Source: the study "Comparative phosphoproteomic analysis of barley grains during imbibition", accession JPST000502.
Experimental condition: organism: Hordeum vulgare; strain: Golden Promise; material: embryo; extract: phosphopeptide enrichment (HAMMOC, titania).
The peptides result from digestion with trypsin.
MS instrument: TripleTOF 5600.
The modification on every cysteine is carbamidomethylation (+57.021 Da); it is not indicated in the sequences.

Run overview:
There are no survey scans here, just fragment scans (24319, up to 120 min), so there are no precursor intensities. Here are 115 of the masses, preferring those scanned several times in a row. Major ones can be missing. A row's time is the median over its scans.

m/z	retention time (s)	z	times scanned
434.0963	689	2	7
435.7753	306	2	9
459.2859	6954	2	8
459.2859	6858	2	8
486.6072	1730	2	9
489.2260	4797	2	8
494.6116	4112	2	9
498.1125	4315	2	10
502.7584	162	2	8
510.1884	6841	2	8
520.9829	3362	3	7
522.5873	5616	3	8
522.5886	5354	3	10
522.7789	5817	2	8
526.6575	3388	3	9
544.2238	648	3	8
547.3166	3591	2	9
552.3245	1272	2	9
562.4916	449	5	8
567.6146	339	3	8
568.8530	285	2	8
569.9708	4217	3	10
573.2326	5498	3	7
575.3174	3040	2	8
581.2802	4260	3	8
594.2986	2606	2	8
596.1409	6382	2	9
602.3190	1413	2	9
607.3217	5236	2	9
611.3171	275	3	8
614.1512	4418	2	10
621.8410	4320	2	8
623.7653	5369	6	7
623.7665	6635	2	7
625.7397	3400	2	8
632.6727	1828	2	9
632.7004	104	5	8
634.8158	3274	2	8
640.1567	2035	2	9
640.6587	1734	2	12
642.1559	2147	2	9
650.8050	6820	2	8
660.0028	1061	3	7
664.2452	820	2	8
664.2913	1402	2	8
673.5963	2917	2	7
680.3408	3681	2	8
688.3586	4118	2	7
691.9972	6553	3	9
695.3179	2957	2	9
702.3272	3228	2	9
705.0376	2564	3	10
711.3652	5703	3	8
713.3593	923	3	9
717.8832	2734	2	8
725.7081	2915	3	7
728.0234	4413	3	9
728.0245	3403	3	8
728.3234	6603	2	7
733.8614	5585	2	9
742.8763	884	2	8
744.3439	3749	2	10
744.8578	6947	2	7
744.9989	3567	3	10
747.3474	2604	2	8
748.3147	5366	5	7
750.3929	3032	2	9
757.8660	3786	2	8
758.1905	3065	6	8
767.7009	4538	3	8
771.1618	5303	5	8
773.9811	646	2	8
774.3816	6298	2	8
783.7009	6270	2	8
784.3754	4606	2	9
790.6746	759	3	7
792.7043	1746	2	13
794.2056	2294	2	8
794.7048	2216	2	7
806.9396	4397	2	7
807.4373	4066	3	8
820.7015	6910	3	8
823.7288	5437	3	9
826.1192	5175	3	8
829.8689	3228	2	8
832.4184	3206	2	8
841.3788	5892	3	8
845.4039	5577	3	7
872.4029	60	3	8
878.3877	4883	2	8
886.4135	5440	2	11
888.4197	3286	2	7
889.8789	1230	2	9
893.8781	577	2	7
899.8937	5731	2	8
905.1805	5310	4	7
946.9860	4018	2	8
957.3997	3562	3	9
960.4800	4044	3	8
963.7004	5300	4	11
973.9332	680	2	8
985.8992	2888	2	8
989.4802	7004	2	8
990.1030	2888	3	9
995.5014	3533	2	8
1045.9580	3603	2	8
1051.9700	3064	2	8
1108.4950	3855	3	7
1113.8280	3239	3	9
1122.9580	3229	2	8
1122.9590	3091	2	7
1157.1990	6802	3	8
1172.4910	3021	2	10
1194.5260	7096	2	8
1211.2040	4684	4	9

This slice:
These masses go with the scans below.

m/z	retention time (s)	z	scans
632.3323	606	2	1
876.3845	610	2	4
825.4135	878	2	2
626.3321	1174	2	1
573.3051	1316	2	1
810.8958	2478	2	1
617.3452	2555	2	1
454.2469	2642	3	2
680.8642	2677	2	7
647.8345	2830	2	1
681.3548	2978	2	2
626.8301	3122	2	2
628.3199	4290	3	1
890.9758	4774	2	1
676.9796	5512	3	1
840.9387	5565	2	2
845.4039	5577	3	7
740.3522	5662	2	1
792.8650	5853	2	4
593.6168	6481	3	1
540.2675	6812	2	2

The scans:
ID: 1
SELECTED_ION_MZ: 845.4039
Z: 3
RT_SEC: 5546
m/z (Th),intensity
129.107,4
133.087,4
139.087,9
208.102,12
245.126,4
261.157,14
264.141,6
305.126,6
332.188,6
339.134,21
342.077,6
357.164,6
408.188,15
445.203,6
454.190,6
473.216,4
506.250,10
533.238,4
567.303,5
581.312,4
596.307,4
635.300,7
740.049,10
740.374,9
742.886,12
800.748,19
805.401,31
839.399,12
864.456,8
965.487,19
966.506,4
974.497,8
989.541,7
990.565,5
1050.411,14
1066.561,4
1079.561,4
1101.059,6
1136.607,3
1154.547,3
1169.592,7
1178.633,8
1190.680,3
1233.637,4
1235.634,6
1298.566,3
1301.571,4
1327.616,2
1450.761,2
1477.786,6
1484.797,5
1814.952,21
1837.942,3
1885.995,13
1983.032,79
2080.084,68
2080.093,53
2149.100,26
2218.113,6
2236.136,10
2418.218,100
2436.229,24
Candidate sequences:
  (ac)-ASSS(ph)PPASSRPPGPFALGLESSANK (80%)
  (ac)-ASS(ph)SPPASSRPPGPFALGLESSANK (10%)
  (ac)-AS(ph)SSPPASSRPPGPFALGLESSANK (10%)
Localization is not certain.
Peak assignments under the best match:
y2	261.16
y3	332.19
y5	506.25
y6	635.30
y8	805.40
y10	989.54
y11	1136.61
y12	1233.64
y15	1484.80
y15(2+)	742.89
y17(2+)	864.46
y18	1814.95
y19	1886.00
y20	1983.03
y21	2080.08
b10	1050.41
b13	1301.57
y22-H3PO4	2149.10
y23-H3PO4	2236.14
b5-H3PO4	454.19
prec-H2O(3+)	839.40
internal PF	245.13

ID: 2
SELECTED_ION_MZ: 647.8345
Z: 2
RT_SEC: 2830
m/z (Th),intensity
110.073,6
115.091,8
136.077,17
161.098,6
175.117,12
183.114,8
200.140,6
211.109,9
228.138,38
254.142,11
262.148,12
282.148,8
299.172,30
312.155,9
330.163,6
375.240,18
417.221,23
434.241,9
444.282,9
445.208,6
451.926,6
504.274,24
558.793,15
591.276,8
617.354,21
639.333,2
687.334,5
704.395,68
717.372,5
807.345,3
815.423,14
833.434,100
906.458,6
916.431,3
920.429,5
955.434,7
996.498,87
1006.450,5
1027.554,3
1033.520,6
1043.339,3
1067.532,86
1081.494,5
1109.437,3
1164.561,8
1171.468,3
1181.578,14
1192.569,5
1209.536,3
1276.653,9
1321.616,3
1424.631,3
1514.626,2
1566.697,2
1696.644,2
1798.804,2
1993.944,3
Candidate sequences:
  LNAYESLELSR (99%)
Peak assignments:
y1	175.12
y2	262.15
y3	375.24
y4	504.27
y5	617.35
y6	704.40
y7	833.43
y7(2+)	417.22
y8	996.50
y9	1067.53
y10	1181.58
b2	228.14
b3	299.17
b5	591.28
b8	920.43
b9	1033.52
y7-H2O	815.42
y10-NH3	1164.56
b2-NH3	211.11
b3-NH3	282.15
b4-NH3	445.21
a2	200.14
prec-NH3(2+)	639.33
internal ESL-H2O	312.16
internal ESL	330.16
Y immonium	136.08

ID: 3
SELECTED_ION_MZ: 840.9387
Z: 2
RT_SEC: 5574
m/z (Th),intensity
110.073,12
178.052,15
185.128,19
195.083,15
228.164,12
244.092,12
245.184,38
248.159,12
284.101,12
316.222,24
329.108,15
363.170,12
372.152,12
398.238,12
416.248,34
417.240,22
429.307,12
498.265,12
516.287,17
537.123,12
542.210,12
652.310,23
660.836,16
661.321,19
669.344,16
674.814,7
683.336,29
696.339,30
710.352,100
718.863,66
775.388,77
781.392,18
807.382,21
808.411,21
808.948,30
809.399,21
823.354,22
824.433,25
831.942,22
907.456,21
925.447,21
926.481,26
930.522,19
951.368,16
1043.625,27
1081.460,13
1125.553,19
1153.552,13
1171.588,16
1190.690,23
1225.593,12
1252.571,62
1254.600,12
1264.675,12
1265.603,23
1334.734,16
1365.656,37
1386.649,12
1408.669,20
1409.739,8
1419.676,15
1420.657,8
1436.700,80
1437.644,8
Candidate sequences:
  TPM(ox)GSFLGGLSSLPATK selected as M+1 (65%)
Peak assignments:
y2	248.16
y4	416.25
y10	930.52
y11	1043.63
y12	1190.69
y14	1334.73
b8	807.38
y4-H2O	398.24
y16-NH3(2+)	781.39

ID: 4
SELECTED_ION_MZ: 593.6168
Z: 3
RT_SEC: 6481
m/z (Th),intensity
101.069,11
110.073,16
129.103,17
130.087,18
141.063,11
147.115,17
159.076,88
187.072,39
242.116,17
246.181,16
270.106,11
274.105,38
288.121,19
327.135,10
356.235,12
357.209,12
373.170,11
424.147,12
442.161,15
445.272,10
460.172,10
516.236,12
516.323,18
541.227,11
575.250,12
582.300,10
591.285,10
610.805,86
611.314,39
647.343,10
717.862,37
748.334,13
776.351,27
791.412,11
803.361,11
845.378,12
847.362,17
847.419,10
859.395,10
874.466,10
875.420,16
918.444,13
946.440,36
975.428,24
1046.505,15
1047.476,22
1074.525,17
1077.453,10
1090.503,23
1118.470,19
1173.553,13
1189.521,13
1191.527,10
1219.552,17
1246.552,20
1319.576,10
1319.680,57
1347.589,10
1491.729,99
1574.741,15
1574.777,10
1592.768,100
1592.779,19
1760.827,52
Candidate sequences:
  DATGDVGDRTGSMAAQVK (99%)
Peak assignments:
y1	147.12
y2	246.18
y4	445.27
y5	516.32
y6	647.34
y8	791.41
y11(2+)	582.30
y12(2+)	610.81
y13	1319.68
y14(2+)	717.86
y15	1491.73
y16	1592.77
b2	187.07
b3	288.12
b5	460.17
y1-H2O	129.10
y1-NH3	130.09
y3-NH3	357.21
y9-NH3	875.42
y16-H2O	1574.78
b3-H2O	270.11
b4-H2O	327.14
b5-H2O	442.16
b6-H2O	541.23
a2	159.08
internal TGD	274.11

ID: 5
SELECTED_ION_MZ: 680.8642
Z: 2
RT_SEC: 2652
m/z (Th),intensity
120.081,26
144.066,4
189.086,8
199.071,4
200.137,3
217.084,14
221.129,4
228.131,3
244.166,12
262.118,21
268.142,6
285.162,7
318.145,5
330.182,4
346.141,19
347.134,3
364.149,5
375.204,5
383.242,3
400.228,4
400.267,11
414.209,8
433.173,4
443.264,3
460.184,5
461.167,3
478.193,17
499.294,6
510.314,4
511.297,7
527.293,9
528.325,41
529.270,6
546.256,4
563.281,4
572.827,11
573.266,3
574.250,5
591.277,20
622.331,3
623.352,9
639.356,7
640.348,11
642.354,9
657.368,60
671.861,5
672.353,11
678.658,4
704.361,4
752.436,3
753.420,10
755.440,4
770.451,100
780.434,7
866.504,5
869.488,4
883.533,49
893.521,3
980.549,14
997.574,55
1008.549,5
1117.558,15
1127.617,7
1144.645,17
Candidate sequences:
  DTFNLLEQRPK (99%)
Peak assignments:
y2	244.17
y3	400.27
y4	528.33
y5	657.37
y6	770.45
y7	883.53
y8	997.57
y8(2+)	499.29
y9	1144.65
y9(2+)	572.83
y10(2+)	623.35
b2	217.08
b3	364.15
b4	478.19
b5	591.28
b6	704.36
b9	1117.56
y3-NH3	383.24
y4-H2O	510.31
y4-NH3	511.30
y5-H2O	639.36
y6-H2O	752.44
y6-NH3	753.42
y7-NH3	866.50
y8-NH3	980.55
y9-NH3	1127.62
b2-H2O	199.07
b3-H2O	346.14
b4-H2O	460.18
b4-NH3	461.17
b5-H2O	573.27
b5-NH3	574.25
a2	189.09
a5	563.28
prec-H2O(2+)	671.86
prec-NH3(2+)	672.35
internal FN	262.12
internal FNL	375.20
internal EQR	414.21
internal LEQR	527.29
F immonium	120.08

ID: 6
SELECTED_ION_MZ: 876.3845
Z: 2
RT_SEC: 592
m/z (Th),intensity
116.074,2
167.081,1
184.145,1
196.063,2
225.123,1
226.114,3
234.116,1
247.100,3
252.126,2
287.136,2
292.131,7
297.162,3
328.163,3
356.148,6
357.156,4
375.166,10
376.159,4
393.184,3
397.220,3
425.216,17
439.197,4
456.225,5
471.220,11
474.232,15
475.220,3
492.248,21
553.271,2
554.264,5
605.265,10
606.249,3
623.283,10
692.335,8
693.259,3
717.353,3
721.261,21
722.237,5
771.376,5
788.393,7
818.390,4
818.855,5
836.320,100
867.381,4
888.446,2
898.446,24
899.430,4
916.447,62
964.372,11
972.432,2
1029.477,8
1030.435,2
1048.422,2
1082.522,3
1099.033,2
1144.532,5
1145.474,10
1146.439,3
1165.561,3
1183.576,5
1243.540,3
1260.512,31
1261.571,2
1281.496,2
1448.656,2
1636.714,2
Candidate sequences:
  QYTVPQAQPST(ph)PSGNP (90%)
  QYTVPQAQPS(ph)TPSGNP (10%)
Localization is not certain.
Peak assignments under the best match:
y3	287.14
y5	471.22
y8	836.32
y9	964.37
y12	1260.51
b2	292.13
b3	393.18
b4	492.25
b6	717.35
b7	788.39
b8	916.45
b15	1636.71
y6-H3PO4	554.26
y7-H2O	721.26
y7-NH3	722.24
y11-H2O	1145.47
y11-NH3	1146.44
b3-H2O	375.17
b4-H2O	474.23
b4-NH3	475.22
b7-NH3	771.38
b8-H2O	898.45
b8-NH3	899.43
b10-H2O	1082.52
b11-H3PO4	1183.58
prec-H2O(2+)	867.38
internal QAQ	328.16
internal PQAQ	425.22

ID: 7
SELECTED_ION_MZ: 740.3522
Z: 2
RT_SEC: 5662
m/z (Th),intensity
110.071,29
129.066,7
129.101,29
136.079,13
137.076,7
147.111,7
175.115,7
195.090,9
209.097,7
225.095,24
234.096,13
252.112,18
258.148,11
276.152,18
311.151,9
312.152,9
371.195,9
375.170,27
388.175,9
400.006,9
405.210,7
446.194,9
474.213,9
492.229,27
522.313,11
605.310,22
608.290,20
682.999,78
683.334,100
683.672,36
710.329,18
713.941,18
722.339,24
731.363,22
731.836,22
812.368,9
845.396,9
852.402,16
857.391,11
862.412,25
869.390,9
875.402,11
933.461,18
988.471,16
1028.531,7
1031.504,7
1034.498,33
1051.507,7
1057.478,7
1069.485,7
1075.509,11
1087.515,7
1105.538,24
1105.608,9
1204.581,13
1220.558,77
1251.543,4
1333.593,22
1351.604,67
Candidate sequences:
  KMDATAQELSEEK (99%)
Peak assignments:
y1	147.11
y2	276.15
y4	492.23
y5	605.31
y7	862.41
y8	933.46
y9	1034.50
y10	1105.54
y11	1220.56
y12	1351.60
b3	375.17
b8	875.40
b9	988.47
b10	1075.51
b12	1333.59
y1-H2O	129.10
y2-H2O	258.15
y3-NH3	388.18
y4-H2O	474.21
y7-NH3	845.40
y10-H2O	1087.52
b8-H2O	857.39
b10-H2O	1057.48
prec-NH3(2+)	731.84

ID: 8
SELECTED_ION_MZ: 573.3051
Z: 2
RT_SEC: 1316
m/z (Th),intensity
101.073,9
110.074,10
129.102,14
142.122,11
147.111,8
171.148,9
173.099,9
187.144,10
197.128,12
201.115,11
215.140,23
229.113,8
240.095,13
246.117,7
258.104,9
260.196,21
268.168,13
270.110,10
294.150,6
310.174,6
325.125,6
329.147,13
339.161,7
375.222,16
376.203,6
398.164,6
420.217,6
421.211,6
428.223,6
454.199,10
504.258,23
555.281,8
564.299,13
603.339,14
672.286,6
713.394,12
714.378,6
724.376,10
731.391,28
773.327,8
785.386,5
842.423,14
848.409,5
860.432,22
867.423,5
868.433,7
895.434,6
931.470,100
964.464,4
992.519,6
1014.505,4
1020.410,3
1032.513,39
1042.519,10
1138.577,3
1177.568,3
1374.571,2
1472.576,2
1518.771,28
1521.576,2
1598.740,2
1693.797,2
Candidate sequences:
  LTAEQVEDLK (99%)
Peak assignments:
y1	147.11
y2	260.20
y3	375.22
y4	504.26
y5	603.34
y6	731.39
y7	860.43
y8	931.47
y9	1032.51
b2	215.14
y1-H2O	129.10
y7-H2O	842.42
y9-H2O	1014.51
b2-H2O	197.13
b3-H2O	268.17
a2	187.14
prec-H2O(2+)	564.30

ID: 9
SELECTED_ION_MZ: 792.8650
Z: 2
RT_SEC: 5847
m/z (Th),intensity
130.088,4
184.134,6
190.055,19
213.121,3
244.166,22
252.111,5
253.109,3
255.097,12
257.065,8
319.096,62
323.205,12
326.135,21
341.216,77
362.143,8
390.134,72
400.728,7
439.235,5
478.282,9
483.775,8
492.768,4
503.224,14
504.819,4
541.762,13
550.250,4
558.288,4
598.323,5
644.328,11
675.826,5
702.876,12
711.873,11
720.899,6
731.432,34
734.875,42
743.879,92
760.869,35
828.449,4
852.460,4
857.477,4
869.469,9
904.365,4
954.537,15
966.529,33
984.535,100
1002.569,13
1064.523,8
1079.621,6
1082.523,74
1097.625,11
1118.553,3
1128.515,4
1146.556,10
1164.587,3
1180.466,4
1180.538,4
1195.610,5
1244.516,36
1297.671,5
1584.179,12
Candidate sequences:
  (ac)-M(ox)EALPSS(ph)PRHPPK (98%)
Peak assignments:
y2	244.17
y3	341.22
y4	478.28
y6	731.43
y9	1082.52
y9(2+)	541.76
y10	1195.61
b1	190.06
b2	319.10
b3	390.13
b4	503.22
b10	1244.52
y1-NH3	130.09
y7-H3PO4(2+)	400.73
y9-H3PO4	984.54
y9-H2O	1064.52
y9-H3PO4(2+)	492.77
y10-H3PO4	1097.63
b2-CH4SO	255.10
b3-CH4SO	326.14
b10-H3PO4	1146.56
a3	362.14
prec-H3PO4(2+)	743.88
prec-CH4SO(2+)	760.87

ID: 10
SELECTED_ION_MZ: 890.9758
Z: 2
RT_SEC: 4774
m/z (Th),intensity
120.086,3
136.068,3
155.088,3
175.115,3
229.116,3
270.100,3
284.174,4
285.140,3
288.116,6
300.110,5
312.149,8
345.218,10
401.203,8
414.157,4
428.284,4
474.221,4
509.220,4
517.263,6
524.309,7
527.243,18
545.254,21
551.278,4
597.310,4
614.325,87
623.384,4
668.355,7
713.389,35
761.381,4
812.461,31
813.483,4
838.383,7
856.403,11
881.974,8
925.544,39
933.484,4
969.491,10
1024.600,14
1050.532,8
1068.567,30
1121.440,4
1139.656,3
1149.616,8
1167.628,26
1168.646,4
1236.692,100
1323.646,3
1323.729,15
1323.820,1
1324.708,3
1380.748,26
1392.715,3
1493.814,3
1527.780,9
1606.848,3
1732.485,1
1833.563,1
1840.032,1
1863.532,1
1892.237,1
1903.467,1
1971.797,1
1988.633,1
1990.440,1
Candidate sequences:
  ATDLGSPDVLVVPGDVAR (99%)
Peak assignments:
y3	345.22
y5	517.26
y6	614.33
y7	713.39
y8	812.46
y9	925.54
y10	1024.60
y11	1139.66
y12	1236.69
y13	1323.73
y14	1380.75
y15	1493.81
b3	288.12
b4	401.20
b6	545.25
b9	856.40
b10	969.49
b11	1068.57
b12	1167.63
b17	1606.85
y6-NH3	597.31
b6-H2O	527.24
b9-H2O	838.38
b11-H2O	1050.53
b12-H2O	1149.62
prec-H2O(2+)	881.97
internal DL	229.12
internal PDVLV	524.31

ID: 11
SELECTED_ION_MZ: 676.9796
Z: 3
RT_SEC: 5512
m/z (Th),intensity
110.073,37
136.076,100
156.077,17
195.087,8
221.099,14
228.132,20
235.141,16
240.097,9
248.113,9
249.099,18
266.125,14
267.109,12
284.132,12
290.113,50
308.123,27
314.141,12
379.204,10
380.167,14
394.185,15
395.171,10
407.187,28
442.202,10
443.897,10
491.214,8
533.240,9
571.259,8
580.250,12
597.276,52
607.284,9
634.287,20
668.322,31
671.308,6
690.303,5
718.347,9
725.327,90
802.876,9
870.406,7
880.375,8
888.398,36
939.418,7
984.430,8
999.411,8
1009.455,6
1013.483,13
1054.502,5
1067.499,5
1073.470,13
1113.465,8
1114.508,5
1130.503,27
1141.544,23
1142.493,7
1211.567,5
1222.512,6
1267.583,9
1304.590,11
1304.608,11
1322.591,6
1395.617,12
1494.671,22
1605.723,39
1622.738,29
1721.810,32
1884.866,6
Candidate sequences:
  GSYVQVQHGGQYGAGQQQH (99%)
Peak assignments:
y1	156.08
y2	284.13
y5	597.28
y6	668.32
y7	725.33
y8	888.40
y10	1073.47
y11	1130.50
y12(2+)	634.29
y13	1395.62
y14	1494.67
y15	1622.74
y16	1721.81
y17	1884.87
b3	308.12
b4	407.19
b10	1013.48
b11	1141.54
b12	1304.61
y2-H2O	266.13
y2-NH3	267.11
y3-H2O	394.19
y3-NH3	395.17
y5-NH3	580.25
y9-NH3	999.41
y11-NH3	1113.47
y15-NH3	1605.72
b3-H2O	290.11
b9-NH3	939.42
prec-NH3(3+)	671.31
internal HG	195.09
internal VQ	228.13
internal QHGG	380.17
internal GQQQ	442.20
H immonium	110.07
Y immonium	136.08

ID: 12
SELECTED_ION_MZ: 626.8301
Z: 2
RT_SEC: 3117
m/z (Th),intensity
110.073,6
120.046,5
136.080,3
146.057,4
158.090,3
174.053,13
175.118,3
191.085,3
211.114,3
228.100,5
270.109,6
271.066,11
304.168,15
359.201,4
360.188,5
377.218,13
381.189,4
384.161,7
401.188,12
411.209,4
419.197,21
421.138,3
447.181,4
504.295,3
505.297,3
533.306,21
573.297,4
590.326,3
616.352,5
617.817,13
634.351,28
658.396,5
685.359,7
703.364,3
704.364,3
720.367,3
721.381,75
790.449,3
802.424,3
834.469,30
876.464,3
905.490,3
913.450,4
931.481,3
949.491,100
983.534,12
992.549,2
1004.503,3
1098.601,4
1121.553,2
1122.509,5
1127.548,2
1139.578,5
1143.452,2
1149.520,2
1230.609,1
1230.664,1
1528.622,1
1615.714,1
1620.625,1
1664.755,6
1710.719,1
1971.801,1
Candidate sequences:
  LW(kyn)DLSTGVTTR (90%)
Peak assignments:
y1	175.12
y3	377.22
y5	533.31
y6	634.35
y7	721.38
y8	834.47
y9	949.49
y10	1139.58
b2	304.17
b3	419.20
b6	720.37
y1-NH3	158.09
y3-H2O	359.20
y3-NH3	360.19
y6-H2O	616.35
y7-H2O	703.36
y7-NH3	704.36
y9-H2O	931.48
y10-H2O	1121.55
b3-H2O	401.19
prec-H2O(2+)	617.82

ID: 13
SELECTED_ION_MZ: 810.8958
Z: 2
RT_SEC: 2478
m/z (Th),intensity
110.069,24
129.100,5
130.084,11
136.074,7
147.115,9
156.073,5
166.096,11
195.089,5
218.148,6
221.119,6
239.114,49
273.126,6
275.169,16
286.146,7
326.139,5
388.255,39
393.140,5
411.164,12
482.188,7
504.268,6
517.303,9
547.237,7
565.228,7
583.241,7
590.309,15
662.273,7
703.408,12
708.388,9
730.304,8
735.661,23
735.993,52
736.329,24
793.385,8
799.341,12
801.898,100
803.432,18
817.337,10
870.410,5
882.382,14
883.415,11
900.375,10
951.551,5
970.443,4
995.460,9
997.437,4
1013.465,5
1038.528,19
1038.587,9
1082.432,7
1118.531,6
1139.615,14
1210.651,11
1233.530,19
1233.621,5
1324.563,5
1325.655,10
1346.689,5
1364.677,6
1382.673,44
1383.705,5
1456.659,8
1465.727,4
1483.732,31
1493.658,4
Candidate sequences:
  HTGDATSFTISDLGAK (99%)
Peak assignments:
y1	147.12
y2	218.15
y3	275.17
y4	388.26
y6	590.31
y7	703.41
y10	1038.53
y11	1139.62
y12	1210.65
y13	1325.66
y14	1382.67
y15	1483.73
b2	239.11
b4	411.16
b6	583.24
b8	817.34
b11	1118.53
b12	1233.53
y1-NH3	130.08
y14-H2O	1364.68
y15-H2O	1465.73
b6-H2O	565.23
b8-H2O	799.34
b9-H2O	900.38
b10-H2O	1013.47
b15-H2O	1456.66
prec-H2O(2+)	801.90
H immonium	110.07

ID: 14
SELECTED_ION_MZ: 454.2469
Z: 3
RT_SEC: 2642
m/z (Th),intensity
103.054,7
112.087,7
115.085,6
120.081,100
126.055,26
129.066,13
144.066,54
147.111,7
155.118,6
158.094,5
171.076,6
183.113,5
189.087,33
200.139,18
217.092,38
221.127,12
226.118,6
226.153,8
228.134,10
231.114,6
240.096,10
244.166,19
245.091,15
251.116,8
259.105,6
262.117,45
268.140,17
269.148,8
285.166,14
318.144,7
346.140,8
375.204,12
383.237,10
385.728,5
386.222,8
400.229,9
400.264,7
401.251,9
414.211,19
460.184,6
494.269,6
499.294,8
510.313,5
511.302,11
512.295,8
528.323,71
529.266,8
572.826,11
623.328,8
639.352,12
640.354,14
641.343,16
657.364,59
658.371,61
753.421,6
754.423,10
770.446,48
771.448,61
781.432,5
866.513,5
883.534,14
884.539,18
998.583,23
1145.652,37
Same neutral mass as scan 5, in a different charge state and at about the same time. Recurring here: scan 5's y2, y3, y4, y5, y6, y7, y8(2+) and y9(2+).
Candidate sequences:
  DTFNLLEQRPK (99%)
Peak assignments:
y1	147.11
y2	244.17
y3	400.26
y4	528.32
y5	657.36
y6	770.45
y6(2+)	385.73
y7	883.53
y8(2+)	499.29
y9(2+)	572.83
y2-H2O	226.15
y3-NH3	383.24
y4-H2O	510.31
y4-NH3	511.30
y5-H2O	639.35
y6-NH3	753.42
y7-NH3	866.51
b3-H2O	346.14
b4-H2O	460.18
a2	189.09
internal FNL	375.20
internal EQR	414.21
R-NH3 immonium	112.09
F immonium	120.08

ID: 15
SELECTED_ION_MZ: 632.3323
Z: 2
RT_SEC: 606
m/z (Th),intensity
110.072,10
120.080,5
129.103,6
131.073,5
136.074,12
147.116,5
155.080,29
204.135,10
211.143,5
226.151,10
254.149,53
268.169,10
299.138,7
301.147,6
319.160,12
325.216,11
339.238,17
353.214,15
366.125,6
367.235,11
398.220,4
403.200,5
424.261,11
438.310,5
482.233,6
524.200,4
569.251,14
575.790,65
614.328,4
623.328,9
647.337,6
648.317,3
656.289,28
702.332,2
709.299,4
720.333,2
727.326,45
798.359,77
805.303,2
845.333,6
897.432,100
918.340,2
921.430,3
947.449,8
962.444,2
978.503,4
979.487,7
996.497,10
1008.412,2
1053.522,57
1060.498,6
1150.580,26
Candidate sequences:
  IPGVVAASSYDGK (99%)
Peak assignments:
y1	147.12
y2	204.14
y3	319.16
y4	482.23
y5	569.25
y6	656.29
y7	727.33
y8	798.36
y9	897.43
y10	996.50
y11	1053.52
y12	1150.58
y12(2+)	575.79
b2	211.14
b3	268.17
b4	367.24
y1-H2O	129.10
y3-H2O	301.15
y10-H2O	978.50
y10-NH3	979.49
a4	339.24
prec-H2O(2+)	623.33
internal PGV	254.15
Y immonium	136.07

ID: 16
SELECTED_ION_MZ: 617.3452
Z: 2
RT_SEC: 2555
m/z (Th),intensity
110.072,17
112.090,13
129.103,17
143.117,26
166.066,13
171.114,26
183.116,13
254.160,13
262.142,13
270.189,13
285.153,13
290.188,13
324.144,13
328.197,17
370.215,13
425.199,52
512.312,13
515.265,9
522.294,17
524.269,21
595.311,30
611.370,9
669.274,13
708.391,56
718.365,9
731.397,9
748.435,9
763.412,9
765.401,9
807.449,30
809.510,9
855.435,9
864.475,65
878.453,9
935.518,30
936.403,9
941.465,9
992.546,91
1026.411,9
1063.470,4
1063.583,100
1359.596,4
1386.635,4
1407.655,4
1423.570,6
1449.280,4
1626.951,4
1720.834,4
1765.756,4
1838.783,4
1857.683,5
Candidate sequences:
  AVAGAGVLAVYDK (99%)
Peak assignments:
y2	262.14
y3	425.20
y4	524.27
y5	595.31
y6	708.39
y7	807.45
y8	864.48
y9	935.52
y10	992.55
y11	1063.58
b2	171.11
b5	370.22
y1-H2O	129.10
a2	143.12

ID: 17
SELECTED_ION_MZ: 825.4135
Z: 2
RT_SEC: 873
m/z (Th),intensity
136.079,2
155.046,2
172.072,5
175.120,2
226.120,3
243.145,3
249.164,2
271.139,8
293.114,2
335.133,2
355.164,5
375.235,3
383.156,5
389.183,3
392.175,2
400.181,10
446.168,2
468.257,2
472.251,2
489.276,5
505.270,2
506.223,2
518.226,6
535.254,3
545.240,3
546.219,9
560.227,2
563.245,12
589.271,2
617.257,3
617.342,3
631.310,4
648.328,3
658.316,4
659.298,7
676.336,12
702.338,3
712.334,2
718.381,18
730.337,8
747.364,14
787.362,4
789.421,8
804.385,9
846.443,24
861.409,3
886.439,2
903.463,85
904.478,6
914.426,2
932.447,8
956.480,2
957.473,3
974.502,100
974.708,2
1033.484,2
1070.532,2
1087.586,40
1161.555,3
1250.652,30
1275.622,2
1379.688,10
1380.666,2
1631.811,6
Candidate sequences:
  GNVEYIAGGATQNSIR (99%)
Peak assignments:
y1	175.12
y3	375.24
y4	489.28
y5	617.34
y6	718.38
y7	789.42
y8	846.44
y9	903.46
y10	974.50
y11	1087.59
y12	1250.65
y13	1379.69
b2	172.07
b3	271.14
b4	400.18
b5	563.25
b6	676.34
b7	747.36
b8	804.39
b9	861.41
b10	932.45
b11	1033.48
b12	1161.56
y4-NH3	472.25
y9-NH3	886.44
y10-H2O	956.48
y10-NH3	957.47
b2-NH3	155.05
b4-NH3	383.16
b5-H2O	545.24
b5-NH3	546.22
b6-H2O	658.32
b6-NH3	659.30
b7-NH3	730.34
b8-NH3	787.36
b10-H2O	914.43
a3	243.15
a5	535.25
internal EY	293.11
internal NVEY	506.22

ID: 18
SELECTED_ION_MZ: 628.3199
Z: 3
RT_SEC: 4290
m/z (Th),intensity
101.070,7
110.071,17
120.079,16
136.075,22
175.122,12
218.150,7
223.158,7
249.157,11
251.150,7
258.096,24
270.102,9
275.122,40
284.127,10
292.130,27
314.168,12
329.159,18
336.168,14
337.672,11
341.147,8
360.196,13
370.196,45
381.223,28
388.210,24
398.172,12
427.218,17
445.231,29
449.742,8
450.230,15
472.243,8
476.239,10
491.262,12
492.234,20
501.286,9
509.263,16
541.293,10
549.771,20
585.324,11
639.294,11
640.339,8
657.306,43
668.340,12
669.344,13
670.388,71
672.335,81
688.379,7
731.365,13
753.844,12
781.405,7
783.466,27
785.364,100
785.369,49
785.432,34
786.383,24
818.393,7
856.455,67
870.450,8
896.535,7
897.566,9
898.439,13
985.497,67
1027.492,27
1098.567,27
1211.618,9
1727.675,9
Candidate sequences:
  HHIGPDQIEALYQYAK (99%)
Peak assignments:
y2	218.15
y5	672.34
y7	856.46
y8	985.50
y9	1098.57
b2	275.12
b3	388.21
b4	445.23
b6	657.31
b6(2+)	329.16
b7	785.37
b8	898.44
b9	1027.49
b10(2+)	549.77
b11	1211.62
y4-H2O	491.26
b3-H2O	370.20
b4-H2O	427.22
b6-H2O	639.29
internal HI	251.15
internal YQ	292.13
internal IEA	314.17
internal PDQ	341.15
Q immonium	101.07
H immonium	110.07
Y immonium	136.08

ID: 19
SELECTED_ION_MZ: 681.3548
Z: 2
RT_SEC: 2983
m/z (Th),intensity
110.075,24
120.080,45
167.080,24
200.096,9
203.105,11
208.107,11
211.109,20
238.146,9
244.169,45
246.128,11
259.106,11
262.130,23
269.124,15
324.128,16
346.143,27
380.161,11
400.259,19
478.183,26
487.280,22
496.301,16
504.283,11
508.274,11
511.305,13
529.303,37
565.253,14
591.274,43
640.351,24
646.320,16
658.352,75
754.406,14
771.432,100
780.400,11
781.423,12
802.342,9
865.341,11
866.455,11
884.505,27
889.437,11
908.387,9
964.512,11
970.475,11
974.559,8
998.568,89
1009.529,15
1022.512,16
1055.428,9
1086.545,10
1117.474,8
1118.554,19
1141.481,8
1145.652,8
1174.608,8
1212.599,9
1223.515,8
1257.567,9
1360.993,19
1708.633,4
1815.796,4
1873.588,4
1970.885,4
Against scan 14, this peptide measures about 0.98 Da heavier. Recurring here: that scan's y2 and y3. Moved by the same mass: that scan's y4 to 529.30, y5 to 658.35, y6 to 771.43, y7 to 884.51.
Candidate sequences:
  DTFNLLEQ(deam)RPK (98%)
Peak assignments:
y2	244.17
y3	400.26
y4	529.30
y5	658.35
y6	771.43
y7	884.51
y8	998.57
y9	1145.65
b5	591.27
b9	1118.55
y5-H2O	640.35
y6-NH3	754.41
b3-H2O	346.14
F immonium	120.08

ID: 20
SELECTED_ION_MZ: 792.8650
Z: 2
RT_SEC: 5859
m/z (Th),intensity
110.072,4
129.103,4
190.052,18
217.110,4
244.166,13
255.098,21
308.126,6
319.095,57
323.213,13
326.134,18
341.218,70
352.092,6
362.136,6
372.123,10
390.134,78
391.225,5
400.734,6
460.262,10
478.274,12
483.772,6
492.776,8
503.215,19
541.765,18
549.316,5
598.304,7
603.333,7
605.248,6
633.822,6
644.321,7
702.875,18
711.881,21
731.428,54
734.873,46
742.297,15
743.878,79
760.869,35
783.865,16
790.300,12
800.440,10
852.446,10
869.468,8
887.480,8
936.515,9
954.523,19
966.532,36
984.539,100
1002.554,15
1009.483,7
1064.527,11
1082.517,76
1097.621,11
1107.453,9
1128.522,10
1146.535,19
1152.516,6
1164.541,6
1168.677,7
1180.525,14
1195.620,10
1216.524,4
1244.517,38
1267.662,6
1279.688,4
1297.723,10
The same precursor as scan 9 and at about the same time. Recurring here: that scan's b4, b10, y2, y3, y4, y6, y9 and y9(2+).
Candidate sequences:
  (ac)-M(ox)EALPSS(ph)PRHPPK (98%)
Peak assignments:
y2	244.17
y3	341.22
y4	478.27
y6	731.43
y9	1082.52
y9(2+)	541.77
y10(2+)	598.30
y11(2+)	633.82
b1	190.05
b2	319.10
b3	390.13
b4	503.22
b9	1107.45
b10	1244.52
y1-H2O	129.10
y7-H3PO4(2+)	400.73
y8-H3PO4	887.48
y9-H3PO4	984.54
y9-H3PO4(2+)	492.78
y10-H3PO4	1097.62
y10-H3PO4(2+)	549.32
y11-H3PO4	1168.68
b2-CH4SO	255.10
b3-CH4SO	326.13
b3-H2O	372.12
b7-CH4SO	790.30
b9-H3PO4	1009.48
b10-H3PO4	1146.54
a3	362.14
a10	1216.52
prec-H3PO4(2+)	743.88
prec-CH4SO(2+)	760.87
prec-H2O(2+)	783.87
internal PSS(ph)	352.09
internal PSS(ph)PR	605.25
H immonium	110.07

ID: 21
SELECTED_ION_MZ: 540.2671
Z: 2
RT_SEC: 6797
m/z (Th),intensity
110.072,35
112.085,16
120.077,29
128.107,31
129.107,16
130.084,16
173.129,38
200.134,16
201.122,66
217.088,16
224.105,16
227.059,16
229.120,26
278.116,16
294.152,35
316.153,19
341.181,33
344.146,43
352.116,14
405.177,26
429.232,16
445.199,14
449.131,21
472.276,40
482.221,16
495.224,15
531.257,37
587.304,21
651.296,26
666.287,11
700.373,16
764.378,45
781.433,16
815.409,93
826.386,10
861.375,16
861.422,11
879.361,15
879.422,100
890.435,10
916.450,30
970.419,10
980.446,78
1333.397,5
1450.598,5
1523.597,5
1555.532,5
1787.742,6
Candidate sequences:
  VTDLDLEM(ox)K (98%)
Peak assignments:
y2	294.15
y5	651.30
y6	764.38
y7	879.42
y8	980.45
b2	201.12
b3	316.15
b4	429.23
y1-NH3	130.08
y3-H2O	405.18
y4-CH4SO	472.28
y7-CH4SO	815.41
y8-CH4SO	916.45
y8-NH3(2+)	482.22
a2	173.13
prec-H2O(2+)	531.26

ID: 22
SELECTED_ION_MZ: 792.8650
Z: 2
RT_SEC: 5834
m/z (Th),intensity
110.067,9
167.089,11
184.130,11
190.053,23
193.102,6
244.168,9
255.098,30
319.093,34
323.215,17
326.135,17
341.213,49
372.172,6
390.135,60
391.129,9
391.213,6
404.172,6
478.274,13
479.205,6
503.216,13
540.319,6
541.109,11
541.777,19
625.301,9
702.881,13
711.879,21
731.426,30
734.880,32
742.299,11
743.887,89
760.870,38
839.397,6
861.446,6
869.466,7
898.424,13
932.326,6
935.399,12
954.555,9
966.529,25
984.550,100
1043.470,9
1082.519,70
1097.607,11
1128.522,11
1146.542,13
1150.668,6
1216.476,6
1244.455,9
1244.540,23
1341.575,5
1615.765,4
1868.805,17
The same precursor as scan 9 and at about the same time. The peaks in common include that scan's b2, b3, b4, y2, y3, y4, y6 and y9.
Candidate sequences:
  (ac)-M(ox)EALPSS(ph)PRHPPK (98%)
Peak assignments:
y2	244.17
y3	341.21
y4	478.27
y6	731.43
y7	898.42
y9	1082.52
b1	190.05
b2	319.09
b3	390.14
b4	503.22
b11	1341.58
y9-H3PO4	984.55
y10-H3PO4	1097.61
y11-NH3(2+)	625.30
b2-CH4SO	255.10
b3-CH4SO	326.14
b10-H3PO4	1146.54
prec-H3PO4(2+)	743.89
internal PSS(ph)PRH	742.30

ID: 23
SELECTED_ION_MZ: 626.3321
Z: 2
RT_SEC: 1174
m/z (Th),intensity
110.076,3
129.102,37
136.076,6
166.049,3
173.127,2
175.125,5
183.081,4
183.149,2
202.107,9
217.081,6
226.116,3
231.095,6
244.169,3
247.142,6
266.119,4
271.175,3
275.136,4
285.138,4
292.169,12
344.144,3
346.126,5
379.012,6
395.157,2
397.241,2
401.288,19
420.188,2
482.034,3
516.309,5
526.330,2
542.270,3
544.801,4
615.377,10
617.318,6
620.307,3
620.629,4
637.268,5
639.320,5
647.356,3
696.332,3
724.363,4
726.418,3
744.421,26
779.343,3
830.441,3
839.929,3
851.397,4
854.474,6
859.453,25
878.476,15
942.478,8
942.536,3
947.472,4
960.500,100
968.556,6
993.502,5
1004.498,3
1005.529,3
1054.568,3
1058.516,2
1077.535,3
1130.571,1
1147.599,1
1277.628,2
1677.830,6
Candidate sequences:
  YKTDEVDLLR (99%)
Peak assignments:
y3	401.29
y4	516.31
y5	615.38
y6	744.42
y7	859.45
y8	960.50
y9(2+)	544.80
b2	292.17
b9	1077.54
y2-NH3	271.18
y6-H2O	726.42
y8-H2O	942.48
b2-NH3	275.14
prec-H2O(2+)	617.32
internal TD	217.08
internal DEV	344.14
internal TDE	346.13
Y immonium	136.08

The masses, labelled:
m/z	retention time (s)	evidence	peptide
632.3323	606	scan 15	IPGVVAASSYDGK
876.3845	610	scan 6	QYTVPQAQPST(ph)PSGNP (site uncertain)
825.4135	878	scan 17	GNVEYIAGGATQNSIR
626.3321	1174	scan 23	YKTDEVDLLR
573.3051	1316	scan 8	LTAEQVEDLK
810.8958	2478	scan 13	HTGDATSFTISDLGAK
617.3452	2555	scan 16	AVAGAGVLAVYDK
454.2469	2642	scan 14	DTFNLLEQRPK
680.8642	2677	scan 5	DTFNLLEQRPK
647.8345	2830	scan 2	LNAYESLELSR
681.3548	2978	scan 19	DTFNLLEQ(deam)RPK
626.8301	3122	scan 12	LW(kyn)DLSTGVTTR
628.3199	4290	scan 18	HHIGPDQIEALYQYAK
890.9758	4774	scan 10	ATDLGSPDVLVVPGDVAR
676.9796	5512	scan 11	GSYVQVQHGGQYGAGQQQH
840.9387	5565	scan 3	TPM(ox)GSFLGGLSSLPATK selected as M+1 (uncertain)
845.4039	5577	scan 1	(ac)-ASSS(ph)PPASSRPPGPFALGLESSANK (site uncertain)
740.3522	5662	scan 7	KMDATAQELSEEK
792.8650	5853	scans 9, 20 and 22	(ac)-M(ox)EALPSS(ph)PRHPPK
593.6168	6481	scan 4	DATGDVGDRTGSMAAQVK
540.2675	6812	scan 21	VTDLDLEM(ox)K